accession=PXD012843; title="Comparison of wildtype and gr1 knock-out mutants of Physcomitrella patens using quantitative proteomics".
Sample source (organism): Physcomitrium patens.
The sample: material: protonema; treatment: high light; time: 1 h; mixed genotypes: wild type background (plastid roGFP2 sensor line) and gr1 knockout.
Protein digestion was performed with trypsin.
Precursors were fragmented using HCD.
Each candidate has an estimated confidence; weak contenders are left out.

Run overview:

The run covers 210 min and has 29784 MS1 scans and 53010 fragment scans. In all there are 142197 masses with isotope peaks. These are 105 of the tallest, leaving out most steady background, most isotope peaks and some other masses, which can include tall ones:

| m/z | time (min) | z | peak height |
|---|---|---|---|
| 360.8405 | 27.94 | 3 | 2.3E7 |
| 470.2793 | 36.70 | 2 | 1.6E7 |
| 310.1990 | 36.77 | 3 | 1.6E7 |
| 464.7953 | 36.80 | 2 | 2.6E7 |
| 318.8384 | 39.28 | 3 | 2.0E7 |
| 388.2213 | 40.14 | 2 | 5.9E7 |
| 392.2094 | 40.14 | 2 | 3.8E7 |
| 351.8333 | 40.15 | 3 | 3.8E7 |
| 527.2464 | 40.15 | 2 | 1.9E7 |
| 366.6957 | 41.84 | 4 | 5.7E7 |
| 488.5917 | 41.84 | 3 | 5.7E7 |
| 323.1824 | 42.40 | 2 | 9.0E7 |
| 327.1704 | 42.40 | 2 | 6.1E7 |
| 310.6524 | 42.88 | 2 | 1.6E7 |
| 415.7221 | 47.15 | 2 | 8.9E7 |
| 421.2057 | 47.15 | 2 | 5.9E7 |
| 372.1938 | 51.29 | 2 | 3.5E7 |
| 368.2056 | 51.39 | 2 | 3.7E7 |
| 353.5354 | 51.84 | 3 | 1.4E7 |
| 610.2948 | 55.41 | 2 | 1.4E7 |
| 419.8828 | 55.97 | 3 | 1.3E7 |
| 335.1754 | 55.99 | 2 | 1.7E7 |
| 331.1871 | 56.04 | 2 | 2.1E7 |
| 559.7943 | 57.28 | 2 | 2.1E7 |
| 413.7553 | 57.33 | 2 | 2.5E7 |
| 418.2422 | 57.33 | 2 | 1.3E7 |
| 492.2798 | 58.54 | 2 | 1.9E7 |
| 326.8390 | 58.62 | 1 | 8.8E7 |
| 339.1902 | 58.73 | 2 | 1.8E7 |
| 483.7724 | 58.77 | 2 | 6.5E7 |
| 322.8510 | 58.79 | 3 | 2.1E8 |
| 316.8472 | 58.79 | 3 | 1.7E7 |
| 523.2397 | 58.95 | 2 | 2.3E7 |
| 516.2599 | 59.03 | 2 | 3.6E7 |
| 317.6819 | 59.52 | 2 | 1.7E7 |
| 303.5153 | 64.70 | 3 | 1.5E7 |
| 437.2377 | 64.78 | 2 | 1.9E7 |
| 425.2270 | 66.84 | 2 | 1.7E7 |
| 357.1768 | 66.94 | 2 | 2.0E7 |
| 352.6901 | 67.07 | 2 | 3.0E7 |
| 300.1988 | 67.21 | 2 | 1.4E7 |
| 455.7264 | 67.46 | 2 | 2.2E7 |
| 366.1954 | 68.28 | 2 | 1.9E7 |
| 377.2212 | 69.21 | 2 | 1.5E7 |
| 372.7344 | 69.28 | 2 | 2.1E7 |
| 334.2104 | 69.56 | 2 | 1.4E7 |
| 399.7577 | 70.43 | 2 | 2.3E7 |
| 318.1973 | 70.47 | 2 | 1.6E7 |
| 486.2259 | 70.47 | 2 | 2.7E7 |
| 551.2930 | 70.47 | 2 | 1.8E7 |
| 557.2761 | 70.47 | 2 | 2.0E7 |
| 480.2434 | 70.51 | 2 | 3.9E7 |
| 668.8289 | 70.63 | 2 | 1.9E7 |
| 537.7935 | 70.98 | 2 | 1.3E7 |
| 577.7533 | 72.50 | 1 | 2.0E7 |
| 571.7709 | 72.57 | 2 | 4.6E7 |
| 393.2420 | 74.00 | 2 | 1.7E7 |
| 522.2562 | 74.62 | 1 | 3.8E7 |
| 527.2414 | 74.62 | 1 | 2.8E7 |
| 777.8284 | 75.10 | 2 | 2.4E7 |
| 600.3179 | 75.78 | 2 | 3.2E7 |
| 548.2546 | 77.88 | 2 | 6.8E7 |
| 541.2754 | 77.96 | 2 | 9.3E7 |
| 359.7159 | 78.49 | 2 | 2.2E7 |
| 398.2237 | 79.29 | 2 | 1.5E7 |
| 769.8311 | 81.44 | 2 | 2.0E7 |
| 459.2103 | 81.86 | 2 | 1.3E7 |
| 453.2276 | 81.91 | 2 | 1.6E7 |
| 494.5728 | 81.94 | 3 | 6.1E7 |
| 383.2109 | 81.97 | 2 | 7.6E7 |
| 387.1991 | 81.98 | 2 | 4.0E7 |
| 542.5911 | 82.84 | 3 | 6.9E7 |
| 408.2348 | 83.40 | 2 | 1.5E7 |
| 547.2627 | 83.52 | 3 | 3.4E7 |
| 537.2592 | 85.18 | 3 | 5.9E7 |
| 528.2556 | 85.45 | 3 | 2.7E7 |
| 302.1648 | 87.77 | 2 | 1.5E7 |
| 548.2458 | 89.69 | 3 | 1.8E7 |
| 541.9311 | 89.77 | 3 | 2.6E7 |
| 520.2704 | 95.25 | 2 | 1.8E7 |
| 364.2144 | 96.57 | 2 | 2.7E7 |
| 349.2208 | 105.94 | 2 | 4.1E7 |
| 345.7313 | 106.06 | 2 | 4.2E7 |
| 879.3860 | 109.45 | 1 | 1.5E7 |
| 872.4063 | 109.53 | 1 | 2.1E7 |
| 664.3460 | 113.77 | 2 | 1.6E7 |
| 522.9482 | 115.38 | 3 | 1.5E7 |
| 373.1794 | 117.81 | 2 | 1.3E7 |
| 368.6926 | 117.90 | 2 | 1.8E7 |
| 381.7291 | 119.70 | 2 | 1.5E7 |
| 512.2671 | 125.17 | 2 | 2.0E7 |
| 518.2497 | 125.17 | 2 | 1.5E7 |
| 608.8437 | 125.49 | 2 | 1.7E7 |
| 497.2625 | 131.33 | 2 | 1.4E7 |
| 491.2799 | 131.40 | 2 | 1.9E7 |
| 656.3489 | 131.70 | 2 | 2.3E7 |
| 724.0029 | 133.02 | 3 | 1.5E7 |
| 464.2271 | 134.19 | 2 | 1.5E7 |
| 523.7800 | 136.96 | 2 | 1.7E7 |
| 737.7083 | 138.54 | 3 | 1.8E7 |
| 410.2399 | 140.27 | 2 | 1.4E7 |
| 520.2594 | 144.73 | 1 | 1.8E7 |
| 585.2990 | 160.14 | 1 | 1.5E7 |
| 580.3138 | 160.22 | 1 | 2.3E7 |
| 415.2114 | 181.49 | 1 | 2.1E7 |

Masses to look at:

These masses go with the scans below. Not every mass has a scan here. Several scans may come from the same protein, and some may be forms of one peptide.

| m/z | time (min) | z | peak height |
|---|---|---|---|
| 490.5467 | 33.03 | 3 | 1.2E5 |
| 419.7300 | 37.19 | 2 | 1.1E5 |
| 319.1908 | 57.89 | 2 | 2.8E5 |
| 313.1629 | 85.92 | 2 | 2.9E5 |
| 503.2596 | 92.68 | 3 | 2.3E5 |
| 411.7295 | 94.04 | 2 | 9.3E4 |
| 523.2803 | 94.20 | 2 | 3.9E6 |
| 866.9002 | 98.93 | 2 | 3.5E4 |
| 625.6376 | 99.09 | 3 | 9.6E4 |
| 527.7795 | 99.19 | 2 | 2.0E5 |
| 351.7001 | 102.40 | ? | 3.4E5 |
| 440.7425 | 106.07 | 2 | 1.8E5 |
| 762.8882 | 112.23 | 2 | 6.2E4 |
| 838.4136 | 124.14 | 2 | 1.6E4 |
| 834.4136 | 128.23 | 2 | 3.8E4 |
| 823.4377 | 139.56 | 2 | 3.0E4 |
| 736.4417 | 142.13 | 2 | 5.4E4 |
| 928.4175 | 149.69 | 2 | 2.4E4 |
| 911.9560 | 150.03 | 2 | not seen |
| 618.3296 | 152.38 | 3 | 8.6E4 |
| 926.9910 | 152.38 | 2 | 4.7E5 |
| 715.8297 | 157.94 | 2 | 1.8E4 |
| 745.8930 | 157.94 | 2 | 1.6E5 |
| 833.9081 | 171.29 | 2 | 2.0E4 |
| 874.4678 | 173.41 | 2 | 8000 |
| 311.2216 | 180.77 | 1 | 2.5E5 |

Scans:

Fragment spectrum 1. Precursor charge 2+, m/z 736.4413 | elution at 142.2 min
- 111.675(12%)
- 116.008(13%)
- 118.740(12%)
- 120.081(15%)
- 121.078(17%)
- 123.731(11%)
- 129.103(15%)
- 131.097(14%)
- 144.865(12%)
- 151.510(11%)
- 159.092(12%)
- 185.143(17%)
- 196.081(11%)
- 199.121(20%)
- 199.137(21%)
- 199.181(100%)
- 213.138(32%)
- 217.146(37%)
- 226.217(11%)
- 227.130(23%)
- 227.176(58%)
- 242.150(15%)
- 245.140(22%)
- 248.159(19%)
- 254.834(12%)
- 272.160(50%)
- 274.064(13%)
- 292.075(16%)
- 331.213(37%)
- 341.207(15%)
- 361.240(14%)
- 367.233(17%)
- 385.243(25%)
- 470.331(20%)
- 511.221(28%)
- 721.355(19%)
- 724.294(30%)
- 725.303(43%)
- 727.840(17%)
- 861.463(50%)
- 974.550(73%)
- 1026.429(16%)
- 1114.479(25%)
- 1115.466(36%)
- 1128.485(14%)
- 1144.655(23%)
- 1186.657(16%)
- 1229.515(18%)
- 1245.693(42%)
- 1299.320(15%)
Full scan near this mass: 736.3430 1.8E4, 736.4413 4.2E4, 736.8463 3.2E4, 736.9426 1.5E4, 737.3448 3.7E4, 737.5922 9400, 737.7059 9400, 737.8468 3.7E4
Marked peaks: y1-H2O = 129.103, a2 = 199.181, b2 = 227.176, y2 = 248.159, int. ITG = 272.160, y3 = 361.240, b4-H2O = 367.233, b4 = 385.243, y8 = 861.463, y9 = 974.550, y11 = 1144.655, y12 = 1245.693
Candidate: LITGIITDQGVITK - almost certain
Protein: Methylthioribose-1-phosphate isomerase (LOC112283729, A0A2K1KGA2)

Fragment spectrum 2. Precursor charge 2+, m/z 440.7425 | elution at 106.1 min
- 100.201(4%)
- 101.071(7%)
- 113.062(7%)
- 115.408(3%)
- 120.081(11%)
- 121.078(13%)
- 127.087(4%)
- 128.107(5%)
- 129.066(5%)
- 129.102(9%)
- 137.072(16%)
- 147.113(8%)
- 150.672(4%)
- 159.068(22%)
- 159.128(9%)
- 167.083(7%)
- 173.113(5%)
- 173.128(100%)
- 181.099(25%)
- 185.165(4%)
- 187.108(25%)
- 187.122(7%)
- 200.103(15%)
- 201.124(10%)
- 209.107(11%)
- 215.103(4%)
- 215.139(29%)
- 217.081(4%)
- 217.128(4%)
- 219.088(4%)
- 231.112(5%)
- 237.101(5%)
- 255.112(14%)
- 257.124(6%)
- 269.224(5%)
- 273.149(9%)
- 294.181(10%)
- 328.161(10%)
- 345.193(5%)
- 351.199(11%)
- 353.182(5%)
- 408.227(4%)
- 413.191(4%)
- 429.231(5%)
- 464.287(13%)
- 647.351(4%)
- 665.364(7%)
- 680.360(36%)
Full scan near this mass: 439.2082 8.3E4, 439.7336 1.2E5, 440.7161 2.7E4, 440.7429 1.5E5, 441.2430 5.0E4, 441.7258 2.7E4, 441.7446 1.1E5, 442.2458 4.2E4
Marked peaks: imm(F) = 120.081, y1-H2O = 129.102, y1 = 147.113, a2 = 173.128, b2 = 201.124, y2 = 294.181, y3 = 351.199, y4 = 464.287, y6 = 680.360
Candidate: SLSELGFK - highly likely
Protein: Rhodanese domain-containing protein (LOC112280635, A9SZ30)

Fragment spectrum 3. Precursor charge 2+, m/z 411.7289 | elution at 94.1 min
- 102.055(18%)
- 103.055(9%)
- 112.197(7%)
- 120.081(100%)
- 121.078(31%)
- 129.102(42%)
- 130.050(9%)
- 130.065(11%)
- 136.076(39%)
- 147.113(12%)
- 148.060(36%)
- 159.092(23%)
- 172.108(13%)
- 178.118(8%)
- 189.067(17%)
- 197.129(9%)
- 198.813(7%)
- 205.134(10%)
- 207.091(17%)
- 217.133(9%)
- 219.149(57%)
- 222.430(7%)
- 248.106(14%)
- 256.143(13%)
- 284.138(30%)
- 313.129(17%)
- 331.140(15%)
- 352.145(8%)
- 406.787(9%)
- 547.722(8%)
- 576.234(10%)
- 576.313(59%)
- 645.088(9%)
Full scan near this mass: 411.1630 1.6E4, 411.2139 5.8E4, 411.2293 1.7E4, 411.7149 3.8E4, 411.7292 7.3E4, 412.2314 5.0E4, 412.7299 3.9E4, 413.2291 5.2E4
Marked peaks: no ion series assigned
Candidate: none found

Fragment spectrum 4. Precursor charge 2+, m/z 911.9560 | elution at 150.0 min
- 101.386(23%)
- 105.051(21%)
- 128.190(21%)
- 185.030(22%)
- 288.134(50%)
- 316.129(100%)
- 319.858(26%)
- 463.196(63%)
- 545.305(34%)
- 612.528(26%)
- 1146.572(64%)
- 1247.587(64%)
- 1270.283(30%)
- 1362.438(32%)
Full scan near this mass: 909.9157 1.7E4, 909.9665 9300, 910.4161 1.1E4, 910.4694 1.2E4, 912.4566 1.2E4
Marked peaks: a2 = 288.134, b2 = 316.129, b3 = 463.196, y5 = 545.305, y12 = 1146.572
Candidate: WEFITGGDVTATPSVSR - highly likely
Protein: Pyrrolo-quinoline quinone repeat domain-containing protein (LOC112294812, A0A2K1J2R4)

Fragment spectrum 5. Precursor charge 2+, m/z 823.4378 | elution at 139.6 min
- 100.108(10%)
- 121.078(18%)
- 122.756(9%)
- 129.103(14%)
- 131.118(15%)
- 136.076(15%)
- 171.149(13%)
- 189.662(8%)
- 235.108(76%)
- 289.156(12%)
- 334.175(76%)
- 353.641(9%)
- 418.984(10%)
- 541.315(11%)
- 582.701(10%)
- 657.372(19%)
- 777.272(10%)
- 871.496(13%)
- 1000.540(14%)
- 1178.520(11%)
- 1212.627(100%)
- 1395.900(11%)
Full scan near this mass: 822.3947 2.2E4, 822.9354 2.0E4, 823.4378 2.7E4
Marked peaks: imm(Y) = 136.076, b2 = 235.108, b3 = 334.175, y6 = 657.372, y8 = 871.496, y9 = 1000.540, y11 = 1212.627
Candidate: YAVVPDETIGPLTNR selected as M+1 - highly likely
Protein: RCC1-like domain-containing protein (LOC112280215, A0A2K1KUM5)

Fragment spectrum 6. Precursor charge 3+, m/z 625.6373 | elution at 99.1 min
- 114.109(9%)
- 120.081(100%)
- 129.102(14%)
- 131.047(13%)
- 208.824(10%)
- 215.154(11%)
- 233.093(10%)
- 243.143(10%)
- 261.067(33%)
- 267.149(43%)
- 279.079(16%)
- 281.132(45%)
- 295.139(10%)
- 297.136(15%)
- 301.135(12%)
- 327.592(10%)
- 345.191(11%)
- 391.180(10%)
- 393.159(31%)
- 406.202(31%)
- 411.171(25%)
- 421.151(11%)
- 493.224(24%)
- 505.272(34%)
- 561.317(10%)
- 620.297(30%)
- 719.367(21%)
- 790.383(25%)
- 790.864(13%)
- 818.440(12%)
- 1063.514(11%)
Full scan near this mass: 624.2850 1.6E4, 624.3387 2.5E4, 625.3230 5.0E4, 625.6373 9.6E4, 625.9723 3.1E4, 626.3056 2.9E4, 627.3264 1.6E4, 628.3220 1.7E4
Marked peaks: imm(F) = 120.081, a2 = 267.149, b2 = 295.139, y4 = 406.202, y5 = 505.272, y6 = 620.297, y7 = 719.367, y15 2+ = 790.383, y8 = 818.440
Candidate: FFSNTSKDEVVDVGSSR selected as M+1 - highly likely
Protein: Rhodanese domain-containing protein (LOC112280635, A9SZ30)

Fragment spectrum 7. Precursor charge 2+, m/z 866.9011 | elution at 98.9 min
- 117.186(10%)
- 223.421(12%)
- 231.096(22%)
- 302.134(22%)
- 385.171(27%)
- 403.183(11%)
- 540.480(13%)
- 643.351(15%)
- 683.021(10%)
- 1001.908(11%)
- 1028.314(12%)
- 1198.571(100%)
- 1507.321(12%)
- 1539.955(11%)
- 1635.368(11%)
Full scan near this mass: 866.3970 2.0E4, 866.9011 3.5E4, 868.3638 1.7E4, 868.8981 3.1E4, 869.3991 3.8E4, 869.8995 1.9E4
Marked peaks: b2 = 231.096, b3 = 302.134, b4-H2O = 385.171, b4 = 403.183, y6 = 643.351, y11 = 1198.571
Candidate: TEATMPEEEAPSNLGR selected as M+1 - highly likely
Protein: Pyruvate kinase (LOC112289845, A9TCR0)

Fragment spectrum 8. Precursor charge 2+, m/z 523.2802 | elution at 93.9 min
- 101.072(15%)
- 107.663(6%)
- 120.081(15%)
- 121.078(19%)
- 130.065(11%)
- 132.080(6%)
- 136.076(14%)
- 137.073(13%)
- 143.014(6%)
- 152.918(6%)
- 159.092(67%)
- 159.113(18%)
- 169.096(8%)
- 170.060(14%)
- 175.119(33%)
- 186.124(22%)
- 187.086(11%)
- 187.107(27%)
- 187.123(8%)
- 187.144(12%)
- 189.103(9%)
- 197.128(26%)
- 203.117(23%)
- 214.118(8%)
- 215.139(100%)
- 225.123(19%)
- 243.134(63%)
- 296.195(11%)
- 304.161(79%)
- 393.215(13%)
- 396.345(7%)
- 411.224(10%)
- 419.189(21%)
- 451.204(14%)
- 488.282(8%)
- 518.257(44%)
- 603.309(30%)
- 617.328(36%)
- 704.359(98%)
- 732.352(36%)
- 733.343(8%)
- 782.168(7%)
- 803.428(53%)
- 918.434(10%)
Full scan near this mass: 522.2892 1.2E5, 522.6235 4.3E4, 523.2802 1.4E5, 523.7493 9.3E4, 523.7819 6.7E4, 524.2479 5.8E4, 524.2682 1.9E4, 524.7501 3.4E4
Marked peaks: int. VS-CO = 159.113, int. VS-H2O = 169.096, y1 = 175.119, int. VS = 187.107, a2 = 215.139, b2-H2O = 225.123, b2 = 243.134, y2 = 304.161, y7-H2O 2+ = 393.215, b4-H2O = 411.224, y3 = 419.189, y4 = 518.257, y5 = 617.328, y6 = 704.359, y7 = 803.428
Candidate: ELVSVVDER - almost certain
Protein: Dirigent protein (LOC112291423, A0A2K1JFW9)

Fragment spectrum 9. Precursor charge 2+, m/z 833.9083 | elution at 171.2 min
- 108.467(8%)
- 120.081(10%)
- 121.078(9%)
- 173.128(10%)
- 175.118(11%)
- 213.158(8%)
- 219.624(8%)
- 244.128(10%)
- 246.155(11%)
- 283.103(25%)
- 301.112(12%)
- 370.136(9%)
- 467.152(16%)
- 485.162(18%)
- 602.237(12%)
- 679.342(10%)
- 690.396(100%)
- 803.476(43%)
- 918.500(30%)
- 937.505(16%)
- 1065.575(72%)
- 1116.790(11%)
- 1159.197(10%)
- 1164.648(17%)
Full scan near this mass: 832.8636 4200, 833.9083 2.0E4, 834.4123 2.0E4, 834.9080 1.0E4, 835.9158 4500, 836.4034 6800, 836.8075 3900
Marked peaks: imm(F) = 120.081, y1 = 175.118, y2 = 246.155, b3-H2O = 283.103, b3 = 301.112, b4-H2O = 370.136, b5-H2O = 485.162, b6 = 602.237, y6 = 690.396, y7 = 803.476, y8 = 918.500, y9 = 1065.575, y10 = 1164.648
Candidate: EGNSDVFDIPSFIAR - almost certain
Protein: Methylthioribose-1-phosphate isomerase (LOC112283729, A0A2K1KGA2)

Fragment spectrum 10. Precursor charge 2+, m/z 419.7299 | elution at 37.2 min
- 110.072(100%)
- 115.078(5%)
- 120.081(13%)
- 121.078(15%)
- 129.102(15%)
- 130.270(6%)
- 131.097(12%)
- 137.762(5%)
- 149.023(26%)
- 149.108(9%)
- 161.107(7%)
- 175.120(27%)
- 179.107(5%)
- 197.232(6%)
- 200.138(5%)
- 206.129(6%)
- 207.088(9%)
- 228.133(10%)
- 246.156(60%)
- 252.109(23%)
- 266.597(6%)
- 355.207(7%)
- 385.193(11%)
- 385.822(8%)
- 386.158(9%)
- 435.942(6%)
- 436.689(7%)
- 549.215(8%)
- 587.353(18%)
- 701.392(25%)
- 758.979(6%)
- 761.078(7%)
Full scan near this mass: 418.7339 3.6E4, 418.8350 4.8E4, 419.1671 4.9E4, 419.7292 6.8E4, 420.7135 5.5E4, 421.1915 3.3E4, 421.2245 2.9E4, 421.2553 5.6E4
Marked peaks: imm(H) = 110.072, y1 = 175.120, int. NI-CO = 200.138, int. NI = 228.133, y2 = 246.156, b2 = 252.109, y5 = 587.353, y6 = 701.392
Candidate: HNIIDAR - highly likely
Protein: Prostaglandin E synthase 2 (LOC112274648, A0A2K1INH1)

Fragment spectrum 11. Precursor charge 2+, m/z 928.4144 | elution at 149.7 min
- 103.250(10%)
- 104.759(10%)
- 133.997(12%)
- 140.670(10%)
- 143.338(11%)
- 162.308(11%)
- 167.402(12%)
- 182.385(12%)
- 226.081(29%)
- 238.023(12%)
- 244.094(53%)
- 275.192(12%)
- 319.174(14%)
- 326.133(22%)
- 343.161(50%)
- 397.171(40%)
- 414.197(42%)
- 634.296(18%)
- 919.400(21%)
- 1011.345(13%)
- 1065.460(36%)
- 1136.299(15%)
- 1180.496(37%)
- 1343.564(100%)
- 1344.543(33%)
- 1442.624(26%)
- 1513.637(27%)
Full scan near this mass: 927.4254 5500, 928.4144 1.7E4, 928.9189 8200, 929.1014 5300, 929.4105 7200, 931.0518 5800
Marked peaks: b2-H2O = 226.081, b2 = 244.094, y3 = 319.174, b3-NH3 = 326.133, b3 = 343.161, b4-NH3 = 397.171, b4 = 414.197, y5 = 634.296, p-H2O 2+ = 919.400, y9 = 1065.460, y10 = 1180.496, y11 = 1343.564, y12 = 1442.624
Candidate: QDVAVYDGSWTEWGSR - almost certain
Protein: Sulfurtransferase (LOC112286790, A9SGZ1)

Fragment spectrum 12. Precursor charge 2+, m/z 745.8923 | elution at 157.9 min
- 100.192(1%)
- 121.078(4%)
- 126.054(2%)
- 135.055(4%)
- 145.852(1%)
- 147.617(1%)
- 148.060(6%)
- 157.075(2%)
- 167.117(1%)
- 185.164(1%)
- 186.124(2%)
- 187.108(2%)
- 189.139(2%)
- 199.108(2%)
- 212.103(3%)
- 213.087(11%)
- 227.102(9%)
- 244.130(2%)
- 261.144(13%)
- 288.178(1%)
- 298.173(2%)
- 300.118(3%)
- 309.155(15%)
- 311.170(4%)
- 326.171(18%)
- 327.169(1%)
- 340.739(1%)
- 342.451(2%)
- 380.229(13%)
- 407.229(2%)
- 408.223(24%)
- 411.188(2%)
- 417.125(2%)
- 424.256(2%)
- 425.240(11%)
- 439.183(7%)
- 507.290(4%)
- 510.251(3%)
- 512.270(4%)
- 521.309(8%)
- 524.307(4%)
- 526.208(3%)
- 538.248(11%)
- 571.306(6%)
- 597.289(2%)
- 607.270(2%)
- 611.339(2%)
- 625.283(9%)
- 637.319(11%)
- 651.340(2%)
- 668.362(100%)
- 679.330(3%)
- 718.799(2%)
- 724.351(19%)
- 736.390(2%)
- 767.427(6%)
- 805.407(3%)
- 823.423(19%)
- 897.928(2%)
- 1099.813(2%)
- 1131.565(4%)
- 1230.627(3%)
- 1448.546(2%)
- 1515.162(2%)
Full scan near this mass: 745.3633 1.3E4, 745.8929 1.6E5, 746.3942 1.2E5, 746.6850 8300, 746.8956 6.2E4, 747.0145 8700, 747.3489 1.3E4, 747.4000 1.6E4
Marked peaks: y1 = 148.060, b2 = 187.108, int. PE-CO = 199.108, int. PN = 212.103, int. PD = 213.087, int. PE = 227.102, y2 = 261.144, int. SPD = 300.118, int. PPN = 309.155, int. PNV = 311.170, int. PEV = 326.171, int. VPPN = 408.223, int. PNVL = 424.256, int. PEVV = 425.240, int. PDPE = 439.183, int. PPNVL = 521.309, int. PDPEV = 538.248, y5 = 571.306, a6 = 597.289, b6-H2O = 607.270, b6 = 625.283, int. PDPEVV = 637.319, y6-NH3 = 651.340, y6 = 668.362, b7 = 724.351, y7 = 767.427, b8-H2O = 805.407, b8 = 823.423, b11 = 1131.565, b12 = 1230.627
Candidate: VSPDPEVVPPNVLE - almost certain
Protein: Chlorophyll a-b binding protein, chloroplastic (LOC112286823, A9TED6)

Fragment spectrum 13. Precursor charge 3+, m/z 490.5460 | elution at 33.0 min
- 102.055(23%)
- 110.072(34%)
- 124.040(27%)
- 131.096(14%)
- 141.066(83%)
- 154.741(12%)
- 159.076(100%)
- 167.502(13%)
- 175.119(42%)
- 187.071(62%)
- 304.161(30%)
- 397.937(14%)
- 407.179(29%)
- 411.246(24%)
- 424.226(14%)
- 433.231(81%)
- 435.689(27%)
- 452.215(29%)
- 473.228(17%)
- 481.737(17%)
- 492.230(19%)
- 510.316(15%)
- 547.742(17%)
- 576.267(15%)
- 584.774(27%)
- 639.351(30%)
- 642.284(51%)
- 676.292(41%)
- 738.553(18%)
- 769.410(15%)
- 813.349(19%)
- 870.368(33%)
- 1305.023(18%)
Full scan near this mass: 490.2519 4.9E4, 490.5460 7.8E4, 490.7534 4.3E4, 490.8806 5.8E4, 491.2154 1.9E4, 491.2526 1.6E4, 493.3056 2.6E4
Marked peaks: imm(E) = 102.055, imm(H) = 110.072, a2 = 159.076, y1 = 175.119, b2 = 187.071, y2 = 304.161, y7 2+ = 407.179, y8 2+ = 435.689, y9 2+ = 492.230, y10-NH3 2+ = 547.742, y11 2+ = 584.774, y12 2+ = 642.284, y6 = 676.292, y7 = 813.349, y8 = 870.368
Candidate: GEDGQLGHGDAEER - almost certain
Protein: RCC1-like domain-containing protein (LOC112280215, A0A2K1KUM5)

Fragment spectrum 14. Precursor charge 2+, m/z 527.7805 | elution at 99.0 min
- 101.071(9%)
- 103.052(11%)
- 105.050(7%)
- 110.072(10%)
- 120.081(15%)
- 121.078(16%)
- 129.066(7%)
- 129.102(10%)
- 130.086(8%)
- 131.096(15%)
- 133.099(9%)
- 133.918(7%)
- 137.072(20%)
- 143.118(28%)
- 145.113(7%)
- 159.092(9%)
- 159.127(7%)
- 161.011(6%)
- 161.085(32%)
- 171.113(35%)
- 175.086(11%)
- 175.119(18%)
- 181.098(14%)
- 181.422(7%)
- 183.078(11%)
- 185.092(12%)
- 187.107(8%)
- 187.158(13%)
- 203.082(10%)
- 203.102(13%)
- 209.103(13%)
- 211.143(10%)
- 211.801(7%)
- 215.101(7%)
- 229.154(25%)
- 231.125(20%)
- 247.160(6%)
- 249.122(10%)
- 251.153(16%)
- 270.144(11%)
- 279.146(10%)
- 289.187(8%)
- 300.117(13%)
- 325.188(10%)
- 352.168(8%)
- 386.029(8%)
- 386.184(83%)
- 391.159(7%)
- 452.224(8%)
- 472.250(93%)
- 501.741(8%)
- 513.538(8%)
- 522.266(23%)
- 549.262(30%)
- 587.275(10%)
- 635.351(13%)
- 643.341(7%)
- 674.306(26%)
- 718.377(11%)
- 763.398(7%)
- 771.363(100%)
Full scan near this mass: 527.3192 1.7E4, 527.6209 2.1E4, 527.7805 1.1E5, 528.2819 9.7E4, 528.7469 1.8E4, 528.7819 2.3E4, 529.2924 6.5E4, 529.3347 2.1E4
Marked peaks: a2 = 143.118, b2 = 171.113, y1 = 175.119, int. PSD = 300.117, y7 2+ = 386.184, y4 = 472.250, y5 = 587.275, y6 = 674.306, y7 = 771.363
Candidate: GLLPSDPAER - almost certain
Protein: Chlorophyll a-b binding protein, chloroplastic (LOC112286823, A9TED6)

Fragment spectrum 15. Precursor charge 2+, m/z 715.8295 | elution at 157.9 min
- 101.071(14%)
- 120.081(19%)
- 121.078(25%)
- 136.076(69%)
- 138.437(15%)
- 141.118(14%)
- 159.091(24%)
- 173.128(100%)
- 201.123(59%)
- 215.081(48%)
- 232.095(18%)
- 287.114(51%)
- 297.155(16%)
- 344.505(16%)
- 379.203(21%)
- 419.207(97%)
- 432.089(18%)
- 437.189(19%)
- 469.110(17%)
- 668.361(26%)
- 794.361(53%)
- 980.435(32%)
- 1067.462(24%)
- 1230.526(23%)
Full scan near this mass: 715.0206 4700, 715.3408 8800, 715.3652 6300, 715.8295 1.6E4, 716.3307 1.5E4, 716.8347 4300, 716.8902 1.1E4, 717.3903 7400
Marked peaks: imm(F) = 120.081, imm(Y) = 136.076, imm(W) = 159.091, a2 = 173.128, b2 = 201.123, y3 = 379.203, y7 = 794.361, y8 = 980.435, y9 = 1067.462, y10 = 1230.526
Candidate: TVYSWGWGDFGR - highly likely
Protein: RCC1-like domain-containing protein (LOC112280215, A0A2K1KUM5)

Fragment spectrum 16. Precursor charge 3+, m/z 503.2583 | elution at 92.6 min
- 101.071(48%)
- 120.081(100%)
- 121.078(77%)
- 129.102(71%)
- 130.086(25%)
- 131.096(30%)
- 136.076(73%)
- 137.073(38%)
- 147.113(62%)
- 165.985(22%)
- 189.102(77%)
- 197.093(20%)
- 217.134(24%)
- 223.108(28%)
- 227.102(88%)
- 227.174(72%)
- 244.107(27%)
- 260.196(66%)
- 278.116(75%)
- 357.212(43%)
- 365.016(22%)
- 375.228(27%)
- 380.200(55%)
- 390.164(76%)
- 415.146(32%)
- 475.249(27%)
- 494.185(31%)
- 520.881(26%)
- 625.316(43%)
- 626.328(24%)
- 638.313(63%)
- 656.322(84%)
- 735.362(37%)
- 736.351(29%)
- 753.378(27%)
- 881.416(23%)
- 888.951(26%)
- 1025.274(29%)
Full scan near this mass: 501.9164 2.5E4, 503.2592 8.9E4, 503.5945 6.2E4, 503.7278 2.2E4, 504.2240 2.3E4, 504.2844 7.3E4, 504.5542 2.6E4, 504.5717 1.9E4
Marked peaks: imm(Q) = 101.071, y1-H2O = 129.102, y1-NH3 = 130.086, imm(Y) = 136.076, y1 = 147.113, y2 = 260.196, b3 = 357.212, y3 = 375.228, int. DPDS = 415.146, int. QSYD = 494.185, y5 = 625.316, b6-H2O = 638.313, b6 = 656.322, y6-H2O = 735.362, y6-NH3 = 736.351, y6 = 753.378
Candidate: KIDPDSVQSYDLK - almost certain
Protein: Pyrrolo-quinoline quinone repeat domain-containing protein (LOC112294812, A0A2K1J2R4)

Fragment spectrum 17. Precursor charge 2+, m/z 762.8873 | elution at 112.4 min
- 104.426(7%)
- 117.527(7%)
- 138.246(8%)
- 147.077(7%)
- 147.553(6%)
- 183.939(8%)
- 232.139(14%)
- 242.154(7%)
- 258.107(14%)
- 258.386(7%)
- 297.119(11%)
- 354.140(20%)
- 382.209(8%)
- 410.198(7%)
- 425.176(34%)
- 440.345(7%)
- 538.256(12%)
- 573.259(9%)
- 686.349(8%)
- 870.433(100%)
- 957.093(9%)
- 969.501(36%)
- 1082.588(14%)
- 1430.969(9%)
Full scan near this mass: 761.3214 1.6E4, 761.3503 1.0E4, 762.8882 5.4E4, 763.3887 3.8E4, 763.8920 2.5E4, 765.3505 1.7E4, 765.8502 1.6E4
Marked peaks: y2 = 232.139, b2 = 258.107, b3-H2O = 297.119, b4-H2O = 354.140, b5-H2O = 425.176, b6-H2O = 538.256, y5 = 573.259, y8 = 870.433, y9 = 969.501, y10 = 1082.588
Candidate: EQGGAIVPISPEDGR - highly likely
Protein: Pyruvate kinase (LOC112289845, A9TCR0)

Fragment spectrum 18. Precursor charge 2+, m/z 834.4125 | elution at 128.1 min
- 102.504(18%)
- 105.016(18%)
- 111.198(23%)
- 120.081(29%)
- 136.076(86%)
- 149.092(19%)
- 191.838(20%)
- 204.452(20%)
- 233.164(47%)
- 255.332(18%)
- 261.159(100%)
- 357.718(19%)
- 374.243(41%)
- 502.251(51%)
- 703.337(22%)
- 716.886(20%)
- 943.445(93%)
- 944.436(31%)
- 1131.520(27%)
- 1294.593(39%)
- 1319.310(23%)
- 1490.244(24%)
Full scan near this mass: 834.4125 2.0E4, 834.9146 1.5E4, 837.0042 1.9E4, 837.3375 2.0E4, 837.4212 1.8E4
Marked peaks: imm(F) = 120.081, imm(Y) = 136.076, a2 = 233.164, b2 = 261.159, b3 = 374.243, y4 = 502.251, y9 = 943.445, y11 = 1131.520, y12 = 1294.593
Candidate: LFLYSTPTGGEPEEK - highly likely
Protein: Pullulanase (LOC112290645, A0A2K1JMC4)

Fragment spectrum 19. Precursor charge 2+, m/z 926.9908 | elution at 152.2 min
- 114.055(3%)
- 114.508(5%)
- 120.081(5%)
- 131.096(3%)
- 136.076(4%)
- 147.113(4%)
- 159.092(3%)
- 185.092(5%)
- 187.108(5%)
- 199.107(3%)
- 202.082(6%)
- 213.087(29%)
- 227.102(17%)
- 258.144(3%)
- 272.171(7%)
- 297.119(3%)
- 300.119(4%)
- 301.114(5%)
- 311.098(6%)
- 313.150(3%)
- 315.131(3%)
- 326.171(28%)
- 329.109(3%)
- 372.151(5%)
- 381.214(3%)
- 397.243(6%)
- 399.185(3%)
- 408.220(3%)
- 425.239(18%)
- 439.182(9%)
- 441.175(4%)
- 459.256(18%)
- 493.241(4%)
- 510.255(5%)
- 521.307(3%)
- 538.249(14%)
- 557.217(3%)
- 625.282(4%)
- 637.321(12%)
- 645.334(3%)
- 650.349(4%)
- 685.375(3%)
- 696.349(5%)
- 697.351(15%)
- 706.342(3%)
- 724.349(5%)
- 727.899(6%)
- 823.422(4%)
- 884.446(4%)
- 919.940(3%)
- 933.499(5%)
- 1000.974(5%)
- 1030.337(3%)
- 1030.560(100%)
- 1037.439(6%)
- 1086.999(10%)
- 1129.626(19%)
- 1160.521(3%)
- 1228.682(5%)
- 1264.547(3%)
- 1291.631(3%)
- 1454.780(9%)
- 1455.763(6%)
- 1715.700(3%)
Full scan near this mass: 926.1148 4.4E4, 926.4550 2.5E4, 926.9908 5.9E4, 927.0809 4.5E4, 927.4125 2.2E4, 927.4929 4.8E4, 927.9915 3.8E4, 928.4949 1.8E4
Relative to scan 12, this peptide measures about 362.20 Da heavier. The peaks in common include scan 12's b2, b6, b7 and b8. Shifted by that mass: that scan's y1 to 510.255 (y4 here), y5 to 933.499 (y8 here), y6 to 1030.560 (y9 here), y7 to 1129.626 (y10 here).
Marked peaks: imm(Y) = 136.076, y1 = 147.113, b2 = 187.108, int. SPD = 300.119, int. PEV = 326.171, y3 = 381.214, b4 = 399.185, int. PEVV = 425.239, int. PDPE = 439.182, y4 = 510.255, int. PPNVL = 521.307, int. PDPEV = 538.249, b6 = 625.282, int. PDPEVV = 637.321, int. PPNVLE = 650.349, b7-H2O = 706.342, b7 = 724.349, y13 2+ = 727.899, b8 = 823.422, y8 = 933.499, y9 = 1030.560, y10 = 1129.626, y11 = 1228.682, y13 = 1454.780
Candidate: VSPDPEVVPPNVLEYAK - almost certain
Protein: Chlorophyll a-b binding protein, chloroplastic (LOC112286823, A9TED6)

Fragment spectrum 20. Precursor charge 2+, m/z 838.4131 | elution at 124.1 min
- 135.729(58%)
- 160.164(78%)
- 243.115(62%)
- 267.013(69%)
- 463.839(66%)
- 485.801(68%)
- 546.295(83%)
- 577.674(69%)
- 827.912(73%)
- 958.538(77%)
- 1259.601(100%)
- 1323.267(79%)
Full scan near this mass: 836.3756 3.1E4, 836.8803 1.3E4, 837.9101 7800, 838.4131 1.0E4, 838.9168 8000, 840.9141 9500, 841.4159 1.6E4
Marked peaks: y5 = 546.295, y9 = 958.538, y12 = 1259.601
Candidate: GMVQDGEEVALVQSGR selected as M+1 - less likely
Protein: Pyruvate kinase (LOC112289845, A9TCR0), if the peptide is right

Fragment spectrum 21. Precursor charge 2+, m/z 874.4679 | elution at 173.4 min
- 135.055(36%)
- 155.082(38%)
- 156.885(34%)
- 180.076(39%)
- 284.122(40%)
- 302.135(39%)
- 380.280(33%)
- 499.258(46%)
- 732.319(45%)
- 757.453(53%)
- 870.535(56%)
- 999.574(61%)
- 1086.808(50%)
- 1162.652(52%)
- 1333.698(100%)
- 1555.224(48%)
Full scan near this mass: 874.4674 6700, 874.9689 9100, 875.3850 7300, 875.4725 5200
Marked peaks: b2-H2O = 155.082, b3-H2O = 284.122, b3 = 302.135, b7-NH3 = 732.319, y6 = 757.453, y7 = 870.535, y8 = 999.574, y9 = 1162.652, y11 = 1333.698
Candidate: ATELGNYEIVQELLR - highly likely
Protein: Uncharacterized protein (PHYPA_020593, A0A2K1J7H6)

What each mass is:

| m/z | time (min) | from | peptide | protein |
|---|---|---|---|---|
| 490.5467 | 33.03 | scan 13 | GEDGQLGHGDAEER | RCC1-like domain-containing protein (A0A2K1KUM5) |
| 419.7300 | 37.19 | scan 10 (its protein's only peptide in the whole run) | HNIIDAR | Prostaglandin E synthase 2 (A0A2K1INH1) (rests on one peptide) |
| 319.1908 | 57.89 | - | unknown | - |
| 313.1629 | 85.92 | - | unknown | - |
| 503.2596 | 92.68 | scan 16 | KIDPDSVQSYDLK | Pyrrolo-quinoline quinone repeat domain-containing protein (A0A2K1J2R4) |
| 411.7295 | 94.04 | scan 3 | unknown | - |
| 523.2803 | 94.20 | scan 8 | ELVSVVDER | Dirigent protein (A0A2K1JFW9) |
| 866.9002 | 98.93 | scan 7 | TEATMPEEEAPSNLGR selected as M+1 | Pyruvate kinase (A9TCR0) |
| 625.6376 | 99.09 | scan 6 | FFSNTSKDEVVDVGSSR selected as M+1 | Rhodanese domain-containing protein (A9SZ30) |
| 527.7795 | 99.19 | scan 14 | GLLPSDPAER | Chlorophyll a-b binding protein, chloroplastic (A9TED6) |
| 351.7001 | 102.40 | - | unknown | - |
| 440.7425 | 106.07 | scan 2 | SLSELGFK | Rhodanese domain-containing protein (A9SZ30) |
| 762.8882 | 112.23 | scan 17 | EQGGAIVPISPEDGR | Pyruvate kinase (A9TCR0) |
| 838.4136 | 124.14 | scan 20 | GMVQDGEEVALVQSGR selected as M+1 (only a guess) | Pyruvate kinase (A9TCR0), if the peptide is right |
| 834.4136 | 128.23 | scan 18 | LFLYSTPTGGEPEEK | Pullulanase (A0A2K1JMC4) |
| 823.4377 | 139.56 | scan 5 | YAVVPDETIGPLTNR selected as M+1 | RCC1-like domain-containing protein (A0A2K1KUM5) |
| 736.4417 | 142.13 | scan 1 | LITGIITDQGVITK | Methylthioribose-1-phosphate isomerase (A0A2K1KGA2) |
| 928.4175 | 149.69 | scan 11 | QDVAVYDGSWTEWGSR | Sulfurtransferase (A9SGZ1) |
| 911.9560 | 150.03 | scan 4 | WEFITGGDVTATPSVSR | Pyrrolo-quinoline quinone repeat domain-containing protein (A0A2K1J2R4) |
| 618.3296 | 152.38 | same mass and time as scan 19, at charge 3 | VSPDPEVVPPNVLEYAK | Chlorophyll a-b binding protein, chloroplastic (A9TED6) |
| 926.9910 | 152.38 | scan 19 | VSPDPEVVPPNVLEYAK | Chlorophyll a-b binding protein, chloroplastic (A9TED6) |
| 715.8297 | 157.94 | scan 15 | TVYSWGWGDFGR | RCC1-like domain-containing protein (A0A2K1KUM5) |
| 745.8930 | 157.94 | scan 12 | VSPDPEVVPPNVLE | Chlorophyll a-b binding protein, chloroplastic (A9TED6) |
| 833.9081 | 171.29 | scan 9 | EGNSDVFDIPSFIAR | Methylthioribose-1-phosphate isomerase (A0A2K1KGA2) |
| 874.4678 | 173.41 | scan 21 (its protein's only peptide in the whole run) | ATELGNYEIVQELLR | Uncharacterized protein (A0A2K1J7H6) (rests on one peptide) |
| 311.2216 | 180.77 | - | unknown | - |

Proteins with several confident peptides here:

- Scans 1 and 9: 2 peptides of Methylthioribose-1-phosphate isomerase (LOC112283729, A0A2K1KGA2). These scans cover residues 344-372 of its 813 residues.
- Scans 2 and 6: 2 peptides of Rhodanese domain-containing protein (LOC112280635, A9SZ30). These scans cover residues 355-362 and 409-425 of its 435 residues.
- Scans 4 and 16: 2 peptides of Pyrrolo-quinoline quinone repeat domain-containing protein (LOC112294812, A0A2K1J2R4). These scans cover residues 66-95 of its 566 residues.
- Scans 5, 13 and 15: 3 peptides of RCC1-like domain-containing protein (LOC112280215, A0A2K1KUM5). These scans cover residues 41-54, 87-98 and 406-420 of its 459 residues.
- Scans 7 and 17: 2 peptides of Pyruvate kinase (LOC112289845, A9TCR0). These scans cover residues 79-93 and 455-470 of its 596 residues. Scan 20 may belong here too.
- Scans 12, 14 and 19: 3 peptides of Chlorophyll a-b binding protein, chloroplastic (LOC112286823, A9TED6). These scans cover residues 41-57 and 193-202 of its 244 residues.